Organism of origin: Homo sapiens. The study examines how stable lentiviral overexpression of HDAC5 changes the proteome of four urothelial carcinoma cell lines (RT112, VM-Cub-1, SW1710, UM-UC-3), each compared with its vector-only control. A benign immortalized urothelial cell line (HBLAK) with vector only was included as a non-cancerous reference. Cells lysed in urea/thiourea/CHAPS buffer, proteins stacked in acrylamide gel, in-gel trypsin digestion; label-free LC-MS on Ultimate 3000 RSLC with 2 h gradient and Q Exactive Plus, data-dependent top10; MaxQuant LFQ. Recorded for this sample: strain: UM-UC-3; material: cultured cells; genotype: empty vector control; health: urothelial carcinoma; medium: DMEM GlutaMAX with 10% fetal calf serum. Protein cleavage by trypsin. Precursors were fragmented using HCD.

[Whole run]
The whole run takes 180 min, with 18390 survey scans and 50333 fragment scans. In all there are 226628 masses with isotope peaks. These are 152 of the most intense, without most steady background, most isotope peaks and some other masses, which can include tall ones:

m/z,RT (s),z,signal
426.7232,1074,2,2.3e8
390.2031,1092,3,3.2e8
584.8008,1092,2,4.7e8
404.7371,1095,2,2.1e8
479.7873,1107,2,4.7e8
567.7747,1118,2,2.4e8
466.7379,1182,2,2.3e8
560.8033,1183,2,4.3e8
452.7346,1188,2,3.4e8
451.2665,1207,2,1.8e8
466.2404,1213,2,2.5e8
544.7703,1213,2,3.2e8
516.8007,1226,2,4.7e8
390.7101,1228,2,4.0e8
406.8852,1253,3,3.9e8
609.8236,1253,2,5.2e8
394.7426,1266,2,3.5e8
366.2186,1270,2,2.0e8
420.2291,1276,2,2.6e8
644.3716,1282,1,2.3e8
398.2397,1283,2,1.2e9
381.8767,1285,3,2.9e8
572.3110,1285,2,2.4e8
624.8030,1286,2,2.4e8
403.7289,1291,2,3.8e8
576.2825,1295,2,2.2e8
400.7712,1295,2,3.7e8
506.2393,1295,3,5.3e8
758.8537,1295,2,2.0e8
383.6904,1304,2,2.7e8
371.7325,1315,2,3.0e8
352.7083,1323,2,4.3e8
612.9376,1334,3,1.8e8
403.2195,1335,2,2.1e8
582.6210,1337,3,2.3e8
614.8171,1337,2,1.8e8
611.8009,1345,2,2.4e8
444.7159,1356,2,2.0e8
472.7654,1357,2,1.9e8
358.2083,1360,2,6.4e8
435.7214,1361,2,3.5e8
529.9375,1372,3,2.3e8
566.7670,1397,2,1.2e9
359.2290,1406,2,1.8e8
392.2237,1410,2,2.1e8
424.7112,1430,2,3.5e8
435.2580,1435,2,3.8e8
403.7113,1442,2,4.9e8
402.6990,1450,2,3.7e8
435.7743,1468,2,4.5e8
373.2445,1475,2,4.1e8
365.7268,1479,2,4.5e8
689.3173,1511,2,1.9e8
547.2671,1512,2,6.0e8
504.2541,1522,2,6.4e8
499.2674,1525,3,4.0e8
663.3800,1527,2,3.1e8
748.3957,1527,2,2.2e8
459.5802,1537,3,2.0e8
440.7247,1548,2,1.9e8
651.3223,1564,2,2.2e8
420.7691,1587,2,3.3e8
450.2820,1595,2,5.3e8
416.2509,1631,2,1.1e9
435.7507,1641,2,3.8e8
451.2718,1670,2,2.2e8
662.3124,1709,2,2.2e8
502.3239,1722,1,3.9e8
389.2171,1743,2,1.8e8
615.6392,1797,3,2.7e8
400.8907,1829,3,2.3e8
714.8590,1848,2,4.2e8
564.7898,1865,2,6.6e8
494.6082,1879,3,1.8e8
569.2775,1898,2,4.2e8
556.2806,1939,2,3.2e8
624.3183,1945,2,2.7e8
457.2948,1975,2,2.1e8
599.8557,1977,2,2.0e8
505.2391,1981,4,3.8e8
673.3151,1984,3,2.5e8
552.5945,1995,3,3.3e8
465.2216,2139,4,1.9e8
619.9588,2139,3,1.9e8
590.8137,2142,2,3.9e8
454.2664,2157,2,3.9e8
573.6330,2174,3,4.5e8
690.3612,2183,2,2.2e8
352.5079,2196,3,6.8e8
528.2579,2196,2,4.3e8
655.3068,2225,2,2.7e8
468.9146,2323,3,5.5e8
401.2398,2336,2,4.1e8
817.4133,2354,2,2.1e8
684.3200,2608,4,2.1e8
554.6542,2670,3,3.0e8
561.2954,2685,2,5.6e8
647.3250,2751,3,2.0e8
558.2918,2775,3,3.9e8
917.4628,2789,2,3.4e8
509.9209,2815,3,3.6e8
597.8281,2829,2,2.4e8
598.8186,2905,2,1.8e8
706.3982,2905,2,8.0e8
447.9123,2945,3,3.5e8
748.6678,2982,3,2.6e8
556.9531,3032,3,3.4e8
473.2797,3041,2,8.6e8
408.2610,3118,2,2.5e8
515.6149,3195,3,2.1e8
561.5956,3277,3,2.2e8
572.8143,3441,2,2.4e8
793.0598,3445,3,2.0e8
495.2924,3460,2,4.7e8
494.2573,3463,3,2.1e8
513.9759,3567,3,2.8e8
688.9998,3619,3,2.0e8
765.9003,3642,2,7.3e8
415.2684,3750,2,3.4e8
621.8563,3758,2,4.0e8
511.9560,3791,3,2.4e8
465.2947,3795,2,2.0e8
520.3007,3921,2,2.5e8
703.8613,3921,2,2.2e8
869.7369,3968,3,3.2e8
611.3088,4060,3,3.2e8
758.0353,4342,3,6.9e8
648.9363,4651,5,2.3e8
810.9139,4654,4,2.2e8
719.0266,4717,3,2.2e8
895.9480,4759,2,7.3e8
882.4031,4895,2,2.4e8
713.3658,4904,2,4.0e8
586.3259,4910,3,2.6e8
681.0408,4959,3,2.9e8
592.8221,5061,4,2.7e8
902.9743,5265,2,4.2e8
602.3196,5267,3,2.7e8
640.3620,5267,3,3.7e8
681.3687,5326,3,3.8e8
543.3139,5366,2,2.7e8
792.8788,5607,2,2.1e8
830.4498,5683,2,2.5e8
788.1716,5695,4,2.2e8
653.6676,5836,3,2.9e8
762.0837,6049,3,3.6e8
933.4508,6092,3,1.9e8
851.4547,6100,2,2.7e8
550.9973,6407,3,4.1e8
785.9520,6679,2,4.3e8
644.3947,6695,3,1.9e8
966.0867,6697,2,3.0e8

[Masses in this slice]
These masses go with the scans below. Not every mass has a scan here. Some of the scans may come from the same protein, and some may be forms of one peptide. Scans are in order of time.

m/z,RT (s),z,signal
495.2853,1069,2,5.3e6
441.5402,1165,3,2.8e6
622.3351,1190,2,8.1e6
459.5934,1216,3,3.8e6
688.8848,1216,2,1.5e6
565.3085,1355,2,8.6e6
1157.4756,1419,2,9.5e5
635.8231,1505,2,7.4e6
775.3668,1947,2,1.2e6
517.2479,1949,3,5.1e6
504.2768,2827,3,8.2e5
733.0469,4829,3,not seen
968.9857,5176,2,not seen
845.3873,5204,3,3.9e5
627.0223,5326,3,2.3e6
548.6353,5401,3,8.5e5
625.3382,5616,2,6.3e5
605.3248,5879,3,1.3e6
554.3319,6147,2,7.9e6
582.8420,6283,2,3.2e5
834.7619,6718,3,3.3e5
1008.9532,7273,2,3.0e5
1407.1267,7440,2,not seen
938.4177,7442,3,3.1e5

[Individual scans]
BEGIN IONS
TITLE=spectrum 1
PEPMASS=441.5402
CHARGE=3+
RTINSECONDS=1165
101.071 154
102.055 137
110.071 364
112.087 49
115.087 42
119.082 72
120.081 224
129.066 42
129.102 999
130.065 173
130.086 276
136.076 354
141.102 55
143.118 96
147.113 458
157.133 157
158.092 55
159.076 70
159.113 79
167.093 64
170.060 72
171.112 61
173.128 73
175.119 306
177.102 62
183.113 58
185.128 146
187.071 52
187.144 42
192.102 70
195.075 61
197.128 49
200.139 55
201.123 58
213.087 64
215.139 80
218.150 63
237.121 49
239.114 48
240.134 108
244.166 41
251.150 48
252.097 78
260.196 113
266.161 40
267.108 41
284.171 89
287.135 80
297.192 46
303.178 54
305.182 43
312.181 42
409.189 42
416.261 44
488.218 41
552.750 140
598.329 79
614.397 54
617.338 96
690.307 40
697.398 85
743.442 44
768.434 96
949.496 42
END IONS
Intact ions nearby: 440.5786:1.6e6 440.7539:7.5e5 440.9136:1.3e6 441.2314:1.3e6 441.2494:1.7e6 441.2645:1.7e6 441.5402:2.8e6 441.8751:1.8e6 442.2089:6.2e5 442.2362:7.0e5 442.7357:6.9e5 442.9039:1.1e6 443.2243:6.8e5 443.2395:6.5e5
Matched peaks: 101.071 Imm-Q, 102.055 Imm-E, 129.102 y1-H2O, 130.086 y1-NH3, 143.118 a1, 147.113 y1, 171.112 b1, 200.139 a2, 201.123 y2-NH3, 218.150 y2, 305.182 y3, 488.218 b4
Best candidate: (+57.02)-LGEMWSEQSAK (tentative, 55%); else LGEM(+57.02)WSEQSAK (doubtful, 10%)

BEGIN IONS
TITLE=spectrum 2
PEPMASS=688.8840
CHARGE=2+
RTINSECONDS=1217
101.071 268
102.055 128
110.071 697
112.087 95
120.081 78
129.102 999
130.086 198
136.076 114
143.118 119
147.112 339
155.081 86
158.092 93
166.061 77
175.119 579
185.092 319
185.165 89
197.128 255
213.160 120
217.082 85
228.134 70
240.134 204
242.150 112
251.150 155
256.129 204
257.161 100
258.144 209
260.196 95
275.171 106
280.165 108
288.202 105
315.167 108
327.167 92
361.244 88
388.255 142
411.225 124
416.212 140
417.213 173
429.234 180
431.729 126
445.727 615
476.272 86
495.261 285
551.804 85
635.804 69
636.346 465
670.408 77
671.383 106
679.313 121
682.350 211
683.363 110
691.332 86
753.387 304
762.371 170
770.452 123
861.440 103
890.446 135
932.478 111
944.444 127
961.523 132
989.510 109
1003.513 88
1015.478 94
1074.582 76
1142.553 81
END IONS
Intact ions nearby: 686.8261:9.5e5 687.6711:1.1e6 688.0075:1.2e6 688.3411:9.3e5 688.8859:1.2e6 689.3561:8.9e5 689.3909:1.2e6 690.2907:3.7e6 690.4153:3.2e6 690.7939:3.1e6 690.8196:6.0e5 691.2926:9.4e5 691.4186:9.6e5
Matched peaks: 101.071 Imm-Q, 102.055 Imm-E, 110.071 Imm-H, 112.087 Imm-R-NH3, 129.102 y1-H2O, 130.086 y1-NH3, 147.112 y1, 257.161 y2-H2O, 258.144 y2-NH3, 275.171 y2, 388.255 y3, 411.225 internal-IEPA, 445.727 b8 2+, 495.261 b9 2+, 551.804 b10 2+, 682.350 b6, 753.387 b7, 890.446 b8, 961.523 a9, 989.510 b9
Best candidate: RIEPADAHVLQK (confident, 98%)
Likely interfering peptide: TTTAAAVASTGPSSR/2 at m/z 689.35, with 175.119 y1, 691.332 y7, 762.371 y8, 861.440 y9, 932.478 y10, 1003.513 y11

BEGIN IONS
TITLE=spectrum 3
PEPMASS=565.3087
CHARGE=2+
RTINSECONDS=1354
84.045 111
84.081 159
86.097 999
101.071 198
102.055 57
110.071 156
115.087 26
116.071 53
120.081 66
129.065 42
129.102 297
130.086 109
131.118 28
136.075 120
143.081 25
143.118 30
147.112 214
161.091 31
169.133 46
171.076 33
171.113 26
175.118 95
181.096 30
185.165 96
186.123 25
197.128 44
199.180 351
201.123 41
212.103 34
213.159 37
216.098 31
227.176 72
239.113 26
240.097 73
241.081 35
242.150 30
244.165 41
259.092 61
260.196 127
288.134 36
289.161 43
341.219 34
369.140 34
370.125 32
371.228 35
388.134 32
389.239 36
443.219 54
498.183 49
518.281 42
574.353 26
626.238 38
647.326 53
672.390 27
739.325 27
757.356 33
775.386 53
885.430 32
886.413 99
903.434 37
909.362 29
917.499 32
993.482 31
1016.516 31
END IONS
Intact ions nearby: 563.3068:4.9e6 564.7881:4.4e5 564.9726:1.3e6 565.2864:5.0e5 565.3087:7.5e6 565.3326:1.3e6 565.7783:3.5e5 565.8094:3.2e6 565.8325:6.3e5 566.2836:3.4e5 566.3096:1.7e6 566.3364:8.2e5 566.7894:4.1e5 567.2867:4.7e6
Matched peaks: 84.045 Imm-E-H2O, 84.081 Imm-K-NH3, 86.097 Imm-L/I, 101.071 Imm-Q, 102.055 Imm-E, 129.102 y1-H2O, 130.086 y1-NH3, 147.112 y1, 199.180 a2, 227.176 b2, 241.081 internal-EE-H2O, 242.150 internal-LQ, 259.092 internal-EE, 260.196 y2, 370.125 internal-EEE-H2O, 371.228 y3-H2O, 388.134 internal-EEE, 389.239 y3, 443.219 y7-H2O 2+, 518.281 y4, 647.326 y5, 775.386 y6, 885.430 y7-H2O, 886.413 y7-NH3, 903.434 y7, 1016.516 y8
Best candidate: LLQQEEEIK (confident, 99%)

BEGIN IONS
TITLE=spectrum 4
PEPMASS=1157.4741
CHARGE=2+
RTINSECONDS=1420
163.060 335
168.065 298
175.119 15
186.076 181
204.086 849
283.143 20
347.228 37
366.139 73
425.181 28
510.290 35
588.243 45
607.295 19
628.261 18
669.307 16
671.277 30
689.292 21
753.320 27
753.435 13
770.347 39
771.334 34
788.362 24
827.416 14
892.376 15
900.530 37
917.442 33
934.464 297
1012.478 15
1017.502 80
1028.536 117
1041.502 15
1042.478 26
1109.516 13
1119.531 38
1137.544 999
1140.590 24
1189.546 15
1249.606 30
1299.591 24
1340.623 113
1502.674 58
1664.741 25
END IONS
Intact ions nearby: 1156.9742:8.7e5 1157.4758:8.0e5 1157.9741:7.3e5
Matched peaks: 168.065 oxonium HexNAc-2H2O, 186.076 oxonium HexNAc-H2O, 204.086 oxonium HexNAc, 283.143 a2, 347.228 y3, 366.139 oxonium HexHexNAc, 425.181 b3, 510.290 y4, 588.243 b4, 671.277 b5-H2O, 689.292 b5, 770.347 b6-H2O, 771.334 b6-NH3, 788.362 b6, 934.464 Y0, 1137.544 Y1, 1340.623 Y2, 1502.674 Y3
Best candidate: YFN(+1378.48)YTVK picked at isotope +1 (fairly confident, 90%)

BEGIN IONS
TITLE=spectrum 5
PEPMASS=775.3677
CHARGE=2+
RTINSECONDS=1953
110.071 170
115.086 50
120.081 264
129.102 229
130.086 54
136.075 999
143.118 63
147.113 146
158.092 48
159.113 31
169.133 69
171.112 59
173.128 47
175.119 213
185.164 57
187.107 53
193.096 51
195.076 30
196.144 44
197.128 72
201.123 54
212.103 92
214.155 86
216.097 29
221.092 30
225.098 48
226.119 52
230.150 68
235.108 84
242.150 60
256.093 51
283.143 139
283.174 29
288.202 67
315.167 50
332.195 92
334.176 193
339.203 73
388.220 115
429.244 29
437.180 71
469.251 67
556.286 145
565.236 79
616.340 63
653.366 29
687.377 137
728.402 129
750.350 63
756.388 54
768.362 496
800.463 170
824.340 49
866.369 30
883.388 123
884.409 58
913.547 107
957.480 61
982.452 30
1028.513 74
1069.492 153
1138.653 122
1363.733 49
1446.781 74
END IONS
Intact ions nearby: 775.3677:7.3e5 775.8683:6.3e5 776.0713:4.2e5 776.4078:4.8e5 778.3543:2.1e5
Matched peaks: 110.071 Imm-H, 120.081 Imm-F, 129.102 y1-H2O, 130.086 y1-NH3, 136.075 Imm-Y, 143.118 a2, 147.113 y1, 171.112 b2, 187.107 y2-NH3, 193.096 internal-GY-CO, 221.092 internal-GY, 225.098 internal-SH, 235.108 internal-FS, 315.167 y3-NH3, 332.195 y3, 334.176 b3, 437.180 internal-PDSH, 469.251 y4, 556.286 y5, 565.236 internal-PDSHQ, 750.350 y7-H2O, 768.362 y7, 866.369 y8-NH3, 883.388 y8, 982.452 y9, 1069.492 y10
Best candidate: LGYFSVDPDSHQGK (confident, 99%)

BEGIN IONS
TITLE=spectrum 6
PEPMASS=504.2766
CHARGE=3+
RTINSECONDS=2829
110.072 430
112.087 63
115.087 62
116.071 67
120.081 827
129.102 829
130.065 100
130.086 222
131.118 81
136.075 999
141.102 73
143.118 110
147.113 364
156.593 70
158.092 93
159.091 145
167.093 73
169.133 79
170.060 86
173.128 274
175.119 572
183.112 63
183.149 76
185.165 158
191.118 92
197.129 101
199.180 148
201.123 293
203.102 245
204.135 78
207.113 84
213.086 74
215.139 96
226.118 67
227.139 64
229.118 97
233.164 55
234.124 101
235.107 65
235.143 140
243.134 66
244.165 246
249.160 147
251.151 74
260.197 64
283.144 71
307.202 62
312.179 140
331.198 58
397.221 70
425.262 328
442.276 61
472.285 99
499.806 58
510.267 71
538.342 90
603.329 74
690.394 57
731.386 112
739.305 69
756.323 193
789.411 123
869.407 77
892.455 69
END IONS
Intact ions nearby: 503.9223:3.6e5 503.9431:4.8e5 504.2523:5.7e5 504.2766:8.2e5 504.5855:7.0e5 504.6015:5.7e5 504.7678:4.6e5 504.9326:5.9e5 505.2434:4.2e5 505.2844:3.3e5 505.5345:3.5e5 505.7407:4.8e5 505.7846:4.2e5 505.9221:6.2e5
Matched peaks: none made
Best candidate: not identified

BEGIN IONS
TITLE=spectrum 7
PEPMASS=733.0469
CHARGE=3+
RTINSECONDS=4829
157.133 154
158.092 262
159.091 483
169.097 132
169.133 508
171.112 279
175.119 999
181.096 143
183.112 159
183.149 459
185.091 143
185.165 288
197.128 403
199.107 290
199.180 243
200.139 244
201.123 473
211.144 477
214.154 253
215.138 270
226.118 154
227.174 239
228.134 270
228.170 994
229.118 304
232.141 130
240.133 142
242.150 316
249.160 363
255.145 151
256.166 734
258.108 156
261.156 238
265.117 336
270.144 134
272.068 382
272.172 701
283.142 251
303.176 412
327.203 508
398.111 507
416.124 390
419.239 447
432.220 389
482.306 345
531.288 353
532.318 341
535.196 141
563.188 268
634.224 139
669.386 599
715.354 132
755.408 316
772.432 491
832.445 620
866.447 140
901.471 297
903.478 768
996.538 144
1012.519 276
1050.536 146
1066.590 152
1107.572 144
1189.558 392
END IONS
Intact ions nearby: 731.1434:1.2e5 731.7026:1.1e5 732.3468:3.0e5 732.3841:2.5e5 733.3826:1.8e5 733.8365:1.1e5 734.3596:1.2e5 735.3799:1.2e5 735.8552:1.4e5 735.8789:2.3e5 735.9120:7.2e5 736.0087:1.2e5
Matched peaks: 158.092 y1-NH3, 175.119 y1, 228.170 a2, 232.141 y2, 256.166 b2, 258.108 internal-EAG, 270.144 internal-APT, 303.176 y3, 327.203 b3, 432.220 y4, 531.288 y5, 755.408 y7-NH3, 772.432 y7, 901.471 y8, 1189.558 y10
Best candidate: (+57.02)-VVAPTISSPVC(+57.02)QEQLVEAGR (leaning, 70%)

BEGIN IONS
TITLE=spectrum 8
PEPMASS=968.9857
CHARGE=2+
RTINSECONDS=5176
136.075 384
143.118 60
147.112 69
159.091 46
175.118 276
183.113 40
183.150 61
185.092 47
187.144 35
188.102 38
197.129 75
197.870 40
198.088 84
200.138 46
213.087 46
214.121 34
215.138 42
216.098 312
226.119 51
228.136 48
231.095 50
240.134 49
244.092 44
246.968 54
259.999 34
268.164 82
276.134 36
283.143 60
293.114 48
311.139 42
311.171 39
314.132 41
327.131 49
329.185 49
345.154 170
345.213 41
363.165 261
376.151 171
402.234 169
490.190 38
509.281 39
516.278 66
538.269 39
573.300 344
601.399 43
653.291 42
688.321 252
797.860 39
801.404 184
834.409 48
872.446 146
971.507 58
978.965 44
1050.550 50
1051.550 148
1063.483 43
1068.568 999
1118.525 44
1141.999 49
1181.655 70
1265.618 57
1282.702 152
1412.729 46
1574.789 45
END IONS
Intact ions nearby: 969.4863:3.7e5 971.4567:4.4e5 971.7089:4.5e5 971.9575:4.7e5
Matched peaks: 136.075 Imm-Y, 147.112 y1, 187.144 internal-TL-CO, 188.102 a2, 197.129 internal-PV, 198.088 b2-H2O, 215.138 internal-TL, 216.098 b2, 268.164 internal-PVA, 283.143 internal-FY-CO, 293.114 internal-YE, 311.139 internal-FY, 345.154 b3-H2O, 345.213 y3, 363.165 b3, 402.234 y4, 516.278 y5, 573.300 y6, 688.321 y7, 801.404 y8, 872.446 y9, 971.507 y10, 1050.550 y11-H2O, 1051.550 y11-NH3, 1068.568 y11, 1181.655 y12, 1282.702 y13, 1574.789 y15
Best candidate: NTFYETLPVAIN(+0.98)GNGPTK (confident, 99%)

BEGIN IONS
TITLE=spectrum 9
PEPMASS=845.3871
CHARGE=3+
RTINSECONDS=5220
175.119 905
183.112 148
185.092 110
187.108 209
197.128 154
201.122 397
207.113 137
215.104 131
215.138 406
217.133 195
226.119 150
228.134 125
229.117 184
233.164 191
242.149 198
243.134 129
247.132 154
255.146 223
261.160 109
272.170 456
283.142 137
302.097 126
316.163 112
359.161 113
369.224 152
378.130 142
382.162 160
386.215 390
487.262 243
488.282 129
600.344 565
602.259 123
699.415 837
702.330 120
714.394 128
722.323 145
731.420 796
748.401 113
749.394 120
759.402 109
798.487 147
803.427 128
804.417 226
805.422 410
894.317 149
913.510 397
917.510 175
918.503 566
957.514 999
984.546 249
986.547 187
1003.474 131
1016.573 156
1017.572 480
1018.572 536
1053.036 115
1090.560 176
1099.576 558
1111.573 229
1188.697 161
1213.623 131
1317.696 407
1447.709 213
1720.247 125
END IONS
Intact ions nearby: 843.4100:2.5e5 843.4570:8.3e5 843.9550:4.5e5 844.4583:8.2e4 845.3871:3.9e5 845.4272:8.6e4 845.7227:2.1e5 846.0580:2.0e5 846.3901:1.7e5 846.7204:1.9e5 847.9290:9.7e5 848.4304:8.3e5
Matched peaks: 175.119 y1, 255.146 y2-NH3, 272.170 y2, 302.097 internal-DAD, 386.215 y3, 487.262 y4, 600.344 y5, 699.415 y6, 798.487 y7, 913.510 y8, 984.546 y9, 1099.576 y10
Best candidate: QDEKC(+57.02)DYYFSVDADVVLTNPR (confident, 99%)

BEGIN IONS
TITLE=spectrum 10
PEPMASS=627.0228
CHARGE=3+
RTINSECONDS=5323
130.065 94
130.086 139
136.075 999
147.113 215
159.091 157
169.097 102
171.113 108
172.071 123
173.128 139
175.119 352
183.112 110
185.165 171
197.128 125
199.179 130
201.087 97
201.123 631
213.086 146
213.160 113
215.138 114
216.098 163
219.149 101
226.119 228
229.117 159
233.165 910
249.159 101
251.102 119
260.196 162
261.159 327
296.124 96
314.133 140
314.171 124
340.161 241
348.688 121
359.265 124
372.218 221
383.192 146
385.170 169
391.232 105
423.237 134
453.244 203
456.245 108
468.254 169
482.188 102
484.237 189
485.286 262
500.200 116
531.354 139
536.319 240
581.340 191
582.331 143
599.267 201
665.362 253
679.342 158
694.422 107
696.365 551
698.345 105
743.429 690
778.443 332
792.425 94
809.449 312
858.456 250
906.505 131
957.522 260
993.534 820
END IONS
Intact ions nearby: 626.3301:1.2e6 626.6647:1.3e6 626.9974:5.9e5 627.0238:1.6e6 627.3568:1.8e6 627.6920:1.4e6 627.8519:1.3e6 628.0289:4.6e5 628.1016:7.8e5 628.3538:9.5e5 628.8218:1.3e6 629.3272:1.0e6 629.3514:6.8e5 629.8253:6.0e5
Matched peaks: 130.086 y1-NH3, 147.113 y1, 201.123 a2, 229.117 b2, 260.196 y2, 296.124 internal-PDT-H2O, 314.133 internal-PDT, 340.161 internal-PQN, 348.688 b6 2+, 359.265 y3, 372.218 y7 2+, 385.170 internal-PDTA, 453.244 internal-PQNL, 468.254 internal-KPQN, 484.237 internal-PDTAV, 531.354 y5, 582.331 b5, 679.342 b6-NH3, 696.365 b6, 743.429 y7, 792.425 b7-NH3, 809.449 b7, 858.456 y8, 957.522 y9
Best candidate: DIKPQNLLVDPDTAVLK (confident, 99%)

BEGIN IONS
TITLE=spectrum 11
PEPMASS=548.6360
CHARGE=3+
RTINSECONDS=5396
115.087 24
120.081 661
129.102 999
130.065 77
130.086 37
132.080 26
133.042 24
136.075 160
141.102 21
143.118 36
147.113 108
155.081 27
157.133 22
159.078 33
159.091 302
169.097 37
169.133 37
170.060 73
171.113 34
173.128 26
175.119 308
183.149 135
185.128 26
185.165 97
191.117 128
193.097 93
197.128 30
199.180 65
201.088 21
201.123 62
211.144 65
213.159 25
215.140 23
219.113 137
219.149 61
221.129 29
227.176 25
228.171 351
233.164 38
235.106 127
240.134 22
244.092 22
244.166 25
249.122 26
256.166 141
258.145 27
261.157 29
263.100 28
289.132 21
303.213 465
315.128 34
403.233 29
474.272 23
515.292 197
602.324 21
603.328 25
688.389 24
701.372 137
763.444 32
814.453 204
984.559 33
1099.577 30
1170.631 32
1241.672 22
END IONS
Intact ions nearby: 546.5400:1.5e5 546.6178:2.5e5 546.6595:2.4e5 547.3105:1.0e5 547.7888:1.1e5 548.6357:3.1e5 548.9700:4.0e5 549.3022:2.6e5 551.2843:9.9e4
Matched peaks: 120.081 Imm-F, 129.102 a1, 143.118 internal-GI-CO, 159.091 Imm-W, 171.113 internal-GI, 175.119 y1, 191.117 internal-FA-CO, 199.180 internal-IL-CO, 219.113 internal-FA, 227.176 internal-IL, 228.171 a2, 244.092 internal-ADG, 256.166 b2, 258.145 y4 2+, 303.213 y2, 315.128 internal-AADG, 403.233 b3, 474.272 b4, 515.292 y4, 701.372 y5, 814.453 y6, 984.559 y8, 1099.577 y9, 1170.631 y10, 1241.672 y11
Best candidate: (+57.02)-VVFAADGILWPDKR (leaning, 70%)

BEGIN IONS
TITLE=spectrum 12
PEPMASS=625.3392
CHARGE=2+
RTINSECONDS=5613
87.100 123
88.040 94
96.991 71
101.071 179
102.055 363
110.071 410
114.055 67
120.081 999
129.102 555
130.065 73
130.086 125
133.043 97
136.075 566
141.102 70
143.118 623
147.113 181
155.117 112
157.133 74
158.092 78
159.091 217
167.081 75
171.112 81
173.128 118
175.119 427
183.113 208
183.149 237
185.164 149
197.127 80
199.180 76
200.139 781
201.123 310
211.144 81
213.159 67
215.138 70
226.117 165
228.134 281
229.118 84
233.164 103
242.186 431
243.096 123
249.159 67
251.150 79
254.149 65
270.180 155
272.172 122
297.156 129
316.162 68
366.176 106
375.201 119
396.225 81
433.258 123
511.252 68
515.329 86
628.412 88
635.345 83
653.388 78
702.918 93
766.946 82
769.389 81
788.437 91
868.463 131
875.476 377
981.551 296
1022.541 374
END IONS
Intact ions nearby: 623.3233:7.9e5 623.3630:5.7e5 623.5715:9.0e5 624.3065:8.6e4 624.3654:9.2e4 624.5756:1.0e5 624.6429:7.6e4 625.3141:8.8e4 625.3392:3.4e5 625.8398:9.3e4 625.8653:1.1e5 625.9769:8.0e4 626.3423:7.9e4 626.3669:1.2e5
Matched peaks: 120.081 Imm-F, 133.043 Imm-C(cam), 158.092 y1-NH3, 175.119 y1, 200.139 a2, 228.134 b2, 375.201 b3, 515.329 y4, 628.412 y5, 788.437 y6, 875.476 y7, 1022.541 y8
Best candidate: NLFSC(+57.02)INLLR (confident, 99%)

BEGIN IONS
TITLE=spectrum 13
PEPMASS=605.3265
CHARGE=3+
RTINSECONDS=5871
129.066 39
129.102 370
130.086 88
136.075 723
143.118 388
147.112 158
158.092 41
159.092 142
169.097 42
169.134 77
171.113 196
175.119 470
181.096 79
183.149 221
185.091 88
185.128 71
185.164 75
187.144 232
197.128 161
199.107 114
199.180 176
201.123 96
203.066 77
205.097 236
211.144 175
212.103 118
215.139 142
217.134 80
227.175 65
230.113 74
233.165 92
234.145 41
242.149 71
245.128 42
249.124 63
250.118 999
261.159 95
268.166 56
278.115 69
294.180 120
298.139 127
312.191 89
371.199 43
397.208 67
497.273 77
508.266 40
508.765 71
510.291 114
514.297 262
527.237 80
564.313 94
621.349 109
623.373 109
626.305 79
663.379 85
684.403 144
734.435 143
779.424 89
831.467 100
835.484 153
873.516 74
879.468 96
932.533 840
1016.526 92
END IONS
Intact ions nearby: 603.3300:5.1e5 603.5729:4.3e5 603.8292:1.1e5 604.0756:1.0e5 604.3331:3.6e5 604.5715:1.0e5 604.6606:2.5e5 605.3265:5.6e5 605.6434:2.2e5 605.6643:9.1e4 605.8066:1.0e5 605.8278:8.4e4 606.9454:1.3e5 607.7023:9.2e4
Matched peaks: 158.092 y1-NH3, 175.119 y1, 205.097 b2, 527.237 b4, 564.313 y4, 626.305 b5, 663.379 y5, 873.516 y7
Best candidate: GFH(+57.02)QVPFAPIVFIER (doubtful, 20%); else (+57.02)-GFHQVPFAPIVFIER (doubtful, 20%)

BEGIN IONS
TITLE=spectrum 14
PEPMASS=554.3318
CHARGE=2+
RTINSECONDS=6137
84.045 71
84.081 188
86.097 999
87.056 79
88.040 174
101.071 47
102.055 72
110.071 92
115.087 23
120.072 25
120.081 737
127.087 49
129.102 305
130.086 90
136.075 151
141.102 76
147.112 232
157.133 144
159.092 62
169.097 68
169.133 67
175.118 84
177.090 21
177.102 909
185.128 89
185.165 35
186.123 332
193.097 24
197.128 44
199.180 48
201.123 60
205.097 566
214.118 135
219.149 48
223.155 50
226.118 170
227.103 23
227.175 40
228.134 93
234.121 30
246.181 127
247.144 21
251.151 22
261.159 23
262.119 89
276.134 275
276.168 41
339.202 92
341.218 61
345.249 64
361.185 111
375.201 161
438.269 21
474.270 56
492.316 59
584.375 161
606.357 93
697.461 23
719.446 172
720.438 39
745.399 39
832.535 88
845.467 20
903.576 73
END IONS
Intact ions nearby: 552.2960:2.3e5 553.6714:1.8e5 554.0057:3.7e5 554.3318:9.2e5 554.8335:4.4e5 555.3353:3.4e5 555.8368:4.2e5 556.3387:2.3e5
Matched peaks: 84.081 Imm-K-NH3, 86.097 Imm-L/I, 87.056 Imm-N, 120.081 Imm-F, 129.102 y1-H2O, 130.086 y1-NH3, 147.112 y1, 157.133 internal-AL-CO, 177.102 a2, 185.128 internal-AL, 199.180 internal-LL-CO, 205.097 b2, 219.149 internal-FV-CO, 227.175 internal-LL, 228.134 internal-LN, 234.121 internal-NF-CO, 246.181 y2, 247.144 internal-FV, 262.119 internal-NF, 276.134 b3, 341.218 internal-LLN, 345.249 y3, 361.185 internal-NFV, 375.201 internal-LNF, 474.270 internal-LNFV, 492.316 y4, 606.357 y5, 719.446 y6, 745.399 b7-H2O, 832.535 y7, 903.576 y8
Best candidate: GFALLNFVVK (confident, 99%)

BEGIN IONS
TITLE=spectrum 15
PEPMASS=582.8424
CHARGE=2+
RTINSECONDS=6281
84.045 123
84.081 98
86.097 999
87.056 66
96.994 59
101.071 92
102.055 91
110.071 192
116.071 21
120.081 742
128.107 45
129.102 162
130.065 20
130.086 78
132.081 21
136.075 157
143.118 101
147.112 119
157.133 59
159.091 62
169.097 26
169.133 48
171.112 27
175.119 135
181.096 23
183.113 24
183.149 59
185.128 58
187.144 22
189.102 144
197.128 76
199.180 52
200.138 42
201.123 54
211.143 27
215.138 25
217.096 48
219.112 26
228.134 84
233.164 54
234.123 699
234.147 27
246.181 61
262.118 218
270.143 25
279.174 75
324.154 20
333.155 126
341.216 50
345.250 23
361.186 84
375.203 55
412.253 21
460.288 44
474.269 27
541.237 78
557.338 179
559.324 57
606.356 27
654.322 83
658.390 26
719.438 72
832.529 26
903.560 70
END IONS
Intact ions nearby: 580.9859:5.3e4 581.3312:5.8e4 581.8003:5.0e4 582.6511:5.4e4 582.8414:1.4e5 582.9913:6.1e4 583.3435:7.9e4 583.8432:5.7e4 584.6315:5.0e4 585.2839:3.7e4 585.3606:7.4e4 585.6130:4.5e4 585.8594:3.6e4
Relative to scan 14, this peptide measures about 57.02 Da heavier. The peaks in common include scan 14's y1, y2, y3, y5, y6, y7 and y8. Moved by the same mass: that scan's b2 to 262.118, b3 to 333.155.
Matched peaks: 84.081 Imm-K-NH3, 86.097 Imm-L/I, 87.056 a1, 120.081 Imm-F, 129.102 y1-H2O, 130.086 y1-NH3, 147.112 y1, 157.133 internal-AL-CO, 185.128 internal-AL, 200.138 internal-LN-CO, 219.112 internal-FA, 228.134 internal-LN, 234.123 a2, 246.181 y2, 262.118 b2, 333.155 b3, 341.216 internal-LLN, 345.250 y3, 361.186 internal-NFV, 375.203 internal-LNF, 412.253 internal-ALLN, 474.269 internal-LNFV, 559.324 b5, 606.356 y5, 719.438 y6, 832.529 y7, 903.560 y8
Best candidate: (+57.02)-GFALLNFVVK (leaning, 70%)

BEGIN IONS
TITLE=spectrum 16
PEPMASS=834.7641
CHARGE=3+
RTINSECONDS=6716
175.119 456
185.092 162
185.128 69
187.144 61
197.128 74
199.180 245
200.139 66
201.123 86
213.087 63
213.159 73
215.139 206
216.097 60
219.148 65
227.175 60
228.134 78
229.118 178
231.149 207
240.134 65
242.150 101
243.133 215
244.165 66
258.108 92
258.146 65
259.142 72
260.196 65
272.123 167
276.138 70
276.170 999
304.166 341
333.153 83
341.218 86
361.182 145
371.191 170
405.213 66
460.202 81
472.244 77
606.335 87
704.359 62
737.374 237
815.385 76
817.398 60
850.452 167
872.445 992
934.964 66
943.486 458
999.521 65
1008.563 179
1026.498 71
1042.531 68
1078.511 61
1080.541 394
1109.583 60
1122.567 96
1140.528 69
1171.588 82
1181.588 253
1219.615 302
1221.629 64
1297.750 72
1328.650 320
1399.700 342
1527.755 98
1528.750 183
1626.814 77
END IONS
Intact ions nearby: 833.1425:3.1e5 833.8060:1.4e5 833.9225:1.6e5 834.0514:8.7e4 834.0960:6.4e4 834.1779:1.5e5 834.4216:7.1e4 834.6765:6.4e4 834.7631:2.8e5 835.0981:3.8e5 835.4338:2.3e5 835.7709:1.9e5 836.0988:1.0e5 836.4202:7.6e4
Matched peaks: 175.119 y1, 187.144 internal-TL-CO, 197.128 internal-TL-H2O, 200.139 internal-VQ-CO, 213.159 internal-LV, 215.139 internal-TL, 228.134 internal-VQ, 240.134 internal-APA, 243.133 internal-EL, 258.108 internal-QE, 276.170 a2, 304.166 b2, 341.218 internal-LVQ, 361.182 y3, 371.191 internal-QEL, 405.213 b3, 460.202 internal-TTQE, 472.244 y9 2+, 704.359 y6, 872.445 y8, 934.964 y17 2+, 943.486 y9, 1080.541 y10, 1181.588 y11, 1328.650 y12, 1399.700 y13, 1527.755 y14, 1626.814 y15
Best candidate: (+57.02)-VFTTQELVQAFTHAPATLEADR (leaning, 65%)

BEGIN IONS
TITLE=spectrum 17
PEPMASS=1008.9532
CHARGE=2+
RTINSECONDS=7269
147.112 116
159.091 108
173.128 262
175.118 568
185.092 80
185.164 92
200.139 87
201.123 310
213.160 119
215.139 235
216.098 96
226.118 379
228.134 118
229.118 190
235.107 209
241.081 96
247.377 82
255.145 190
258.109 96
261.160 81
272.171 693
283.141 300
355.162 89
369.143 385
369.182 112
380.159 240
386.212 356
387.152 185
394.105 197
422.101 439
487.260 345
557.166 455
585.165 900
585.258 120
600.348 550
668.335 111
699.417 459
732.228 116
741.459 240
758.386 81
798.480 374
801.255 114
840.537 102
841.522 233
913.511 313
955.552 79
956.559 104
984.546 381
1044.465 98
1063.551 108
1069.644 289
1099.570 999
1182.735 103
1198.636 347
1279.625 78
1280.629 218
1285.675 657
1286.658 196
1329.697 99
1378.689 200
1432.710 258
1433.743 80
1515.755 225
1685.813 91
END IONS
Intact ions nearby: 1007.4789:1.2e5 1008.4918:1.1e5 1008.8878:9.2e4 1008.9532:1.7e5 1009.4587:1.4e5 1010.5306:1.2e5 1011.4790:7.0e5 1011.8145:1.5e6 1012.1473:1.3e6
Compared with scan 9, the neutral mass is about 517.25 Da lighter. Recurring here: scan 9's y3, y4, y5, y6, y7, y8, y9 and y10.
Matched peaks: 175.118 y1, 185.164 internal-VL-CO, 213.160 internal-VL, 215.139 internal-LT, 216.098 internal-TN, 235.107 internal-FS, 255.145 y2-NH3, 272.171 y2, 369.182 y3-NH3, 386.212 y3, 394.105 a3, 422.101 b3, 487.260 y4, 557.166 a4, 585.165 b4, 600.348 y5, 699.417 y6, 732.228 b5, 798.480 y7, 801.255 b6-H2O, 913.511 y8, 984.546 y9, 1099.570 y10, 1198.636 y11, 1285.675 y12
Best candidate: C(+39.99)DYYFSVDADVVLTNPR (leaning, 70%)

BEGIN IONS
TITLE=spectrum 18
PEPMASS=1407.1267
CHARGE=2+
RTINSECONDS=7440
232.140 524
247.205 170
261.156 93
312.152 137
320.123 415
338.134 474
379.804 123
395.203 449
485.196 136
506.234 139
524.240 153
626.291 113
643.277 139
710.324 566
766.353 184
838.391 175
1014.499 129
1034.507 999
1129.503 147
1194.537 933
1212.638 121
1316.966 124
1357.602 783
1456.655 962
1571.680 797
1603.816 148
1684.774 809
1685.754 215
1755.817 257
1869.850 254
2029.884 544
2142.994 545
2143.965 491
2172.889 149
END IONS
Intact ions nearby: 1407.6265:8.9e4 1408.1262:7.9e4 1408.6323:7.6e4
Matched peaks: 232.140 y2, 320.123 b3-H2O, 338.134 b3, 395.203 y3, 485.196 b4, 506.234 y4-H2O, 524.240 y4, 710.324 y5, 766.353 b6-H2O, 838.391 y6, 1034.507 y8, 1194.537 y9, 1357.602 b11, 1456.655 b12, 1571.680 y12, 1684.774 y13, 1755.817 y14, 1869.850 y15, 2029.884 y16, 2142.994 y17
Best candidate: SSYFWLC(+57.02)NALDVYC(+57.02)PVQWEYGR (confident, 99%)

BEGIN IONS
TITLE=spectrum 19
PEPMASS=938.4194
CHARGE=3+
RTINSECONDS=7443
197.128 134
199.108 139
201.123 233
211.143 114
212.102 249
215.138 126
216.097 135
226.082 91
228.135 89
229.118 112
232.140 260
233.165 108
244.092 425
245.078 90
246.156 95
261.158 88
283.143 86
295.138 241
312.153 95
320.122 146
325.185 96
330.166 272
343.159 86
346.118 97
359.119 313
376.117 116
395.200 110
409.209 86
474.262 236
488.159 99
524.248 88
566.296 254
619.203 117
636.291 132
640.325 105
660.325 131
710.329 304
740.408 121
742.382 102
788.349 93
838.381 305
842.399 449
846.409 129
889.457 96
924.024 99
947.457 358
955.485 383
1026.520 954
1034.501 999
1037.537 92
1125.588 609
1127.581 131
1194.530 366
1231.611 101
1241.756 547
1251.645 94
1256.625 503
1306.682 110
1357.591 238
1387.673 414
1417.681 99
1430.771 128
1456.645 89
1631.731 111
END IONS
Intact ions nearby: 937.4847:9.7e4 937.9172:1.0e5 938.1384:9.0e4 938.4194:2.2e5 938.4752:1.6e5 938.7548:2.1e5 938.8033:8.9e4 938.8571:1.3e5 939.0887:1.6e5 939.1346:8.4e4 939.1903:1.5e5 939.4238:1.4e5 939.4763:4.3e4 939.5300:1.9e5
Same neutral mass as scan 18, in a different charge state and at about the same time. The peaks in common include scan 18's b12, y2, y3, y4, y5, y6, y8 and y9.
Matched peaks: 232.140 y2, 320.122 b3-H2O, 325.185 internal-PVQ, 346.118 internal-C(+57.02)NA, 395.200 y3, 524.248 y4, 710.329 y5, 838.381 y6, 1034.501 y8, 1194.530 y9, 1357.591 b11, 1456.645 b12
Best candidate: SSYFWLC(+57.02)NALDVYC(+57.02)PVQWEYGR (fairly confident, 90%)

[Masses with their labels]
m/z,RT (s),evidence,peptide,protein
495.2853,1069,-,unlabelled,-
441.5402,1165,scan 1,(+57.02)-LGEMWSEQSAK (uncertain),"HMGB2, if the peptide is right"
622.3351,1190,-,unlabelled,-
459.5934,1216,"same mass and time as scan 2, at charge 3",RIEPADAHVLQK,NAA50
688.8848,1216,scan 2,RIEPADAHVLQK,NAA50
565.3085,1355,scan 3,LLQQEEEIK,RARS1
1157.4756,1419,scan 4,YFN(+1378.48)YTVK picked at isotope +1,PLOD2
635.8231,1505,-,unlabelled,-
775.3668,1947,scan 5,LGYFSVDPDSHQGK,QARS1
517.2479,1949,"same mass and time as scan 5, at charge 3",LGYFSVDPDSHQGK,QARS1
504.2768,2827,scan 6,unlabelled,-
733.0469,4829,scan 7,(+57.02)-VVAPTISSPVC(+57.02)QEQLVEAGR (uncertain),"TLN1, if the peptide is right"
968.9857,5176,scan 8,NTFYETLPVAIN(+0.98)GNGPTK,PLOD2
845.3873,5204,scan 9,QDEKC(+57.02)DYYFSVDADVVLTNPR,PLOD2
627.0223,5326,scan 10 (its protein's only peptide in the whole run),DIKPQNLLVDPDTAVLK,GSK3A (rests on one peptide)
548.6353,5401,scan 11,(+57.02)-VVFAADGILWPDKR (uncertain),"PLOD2, if the peptide is right"
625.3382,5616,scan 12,NLFSC(+57.02)INLLR,STRIP1 (or a close relative)
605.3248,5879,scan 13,GFH(+57.02)QVPFAPIVFIER (only a guess),"QARS1, if the peptide is right"
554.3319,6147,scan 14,GFALLNFVVK,PLOD2
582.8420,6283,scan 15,(+57.02)-GFALLNFVVK (uncertain),"PLOD2, if the peptide is right"
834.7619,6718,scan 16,(+57.02)-VFTTQELVQAFTHAPATLEADR (uncertain),"AHSA1, if the peptide is right"
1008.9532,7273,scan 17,C(+39.99)DYYFSVDADVVLTNPR (uncertain),"PLOD2, if the peptide is right"
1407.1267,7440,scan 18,SSYFWLC(+57.02)NALDVYC(+57.02)PVQWEYGR,QARS1
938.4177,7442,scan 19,SSYFWLC(+57.02)NALDVYC(+57.02)PVQWEYGR,QARS1

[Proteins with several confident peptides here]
- Scans 4, 8, 9 and 14: 4 peptides of Procollagen-lysine,2-oxoglutarate 5-dioxygenase 2 (PLOD2, O00469). These scans cover residues 61-67, 242-259, 381-401 and 645-654 of its 737 residues. Scans 11, 15 and 17 may belong here too.
- Scans 5, 18 and 19: 2 peptides of Glutamine--tRNA ligase (QARS1, P47897). These scans cover residues 465-486 and 746-759 of its 775 residues. Scan 13 may belong here too.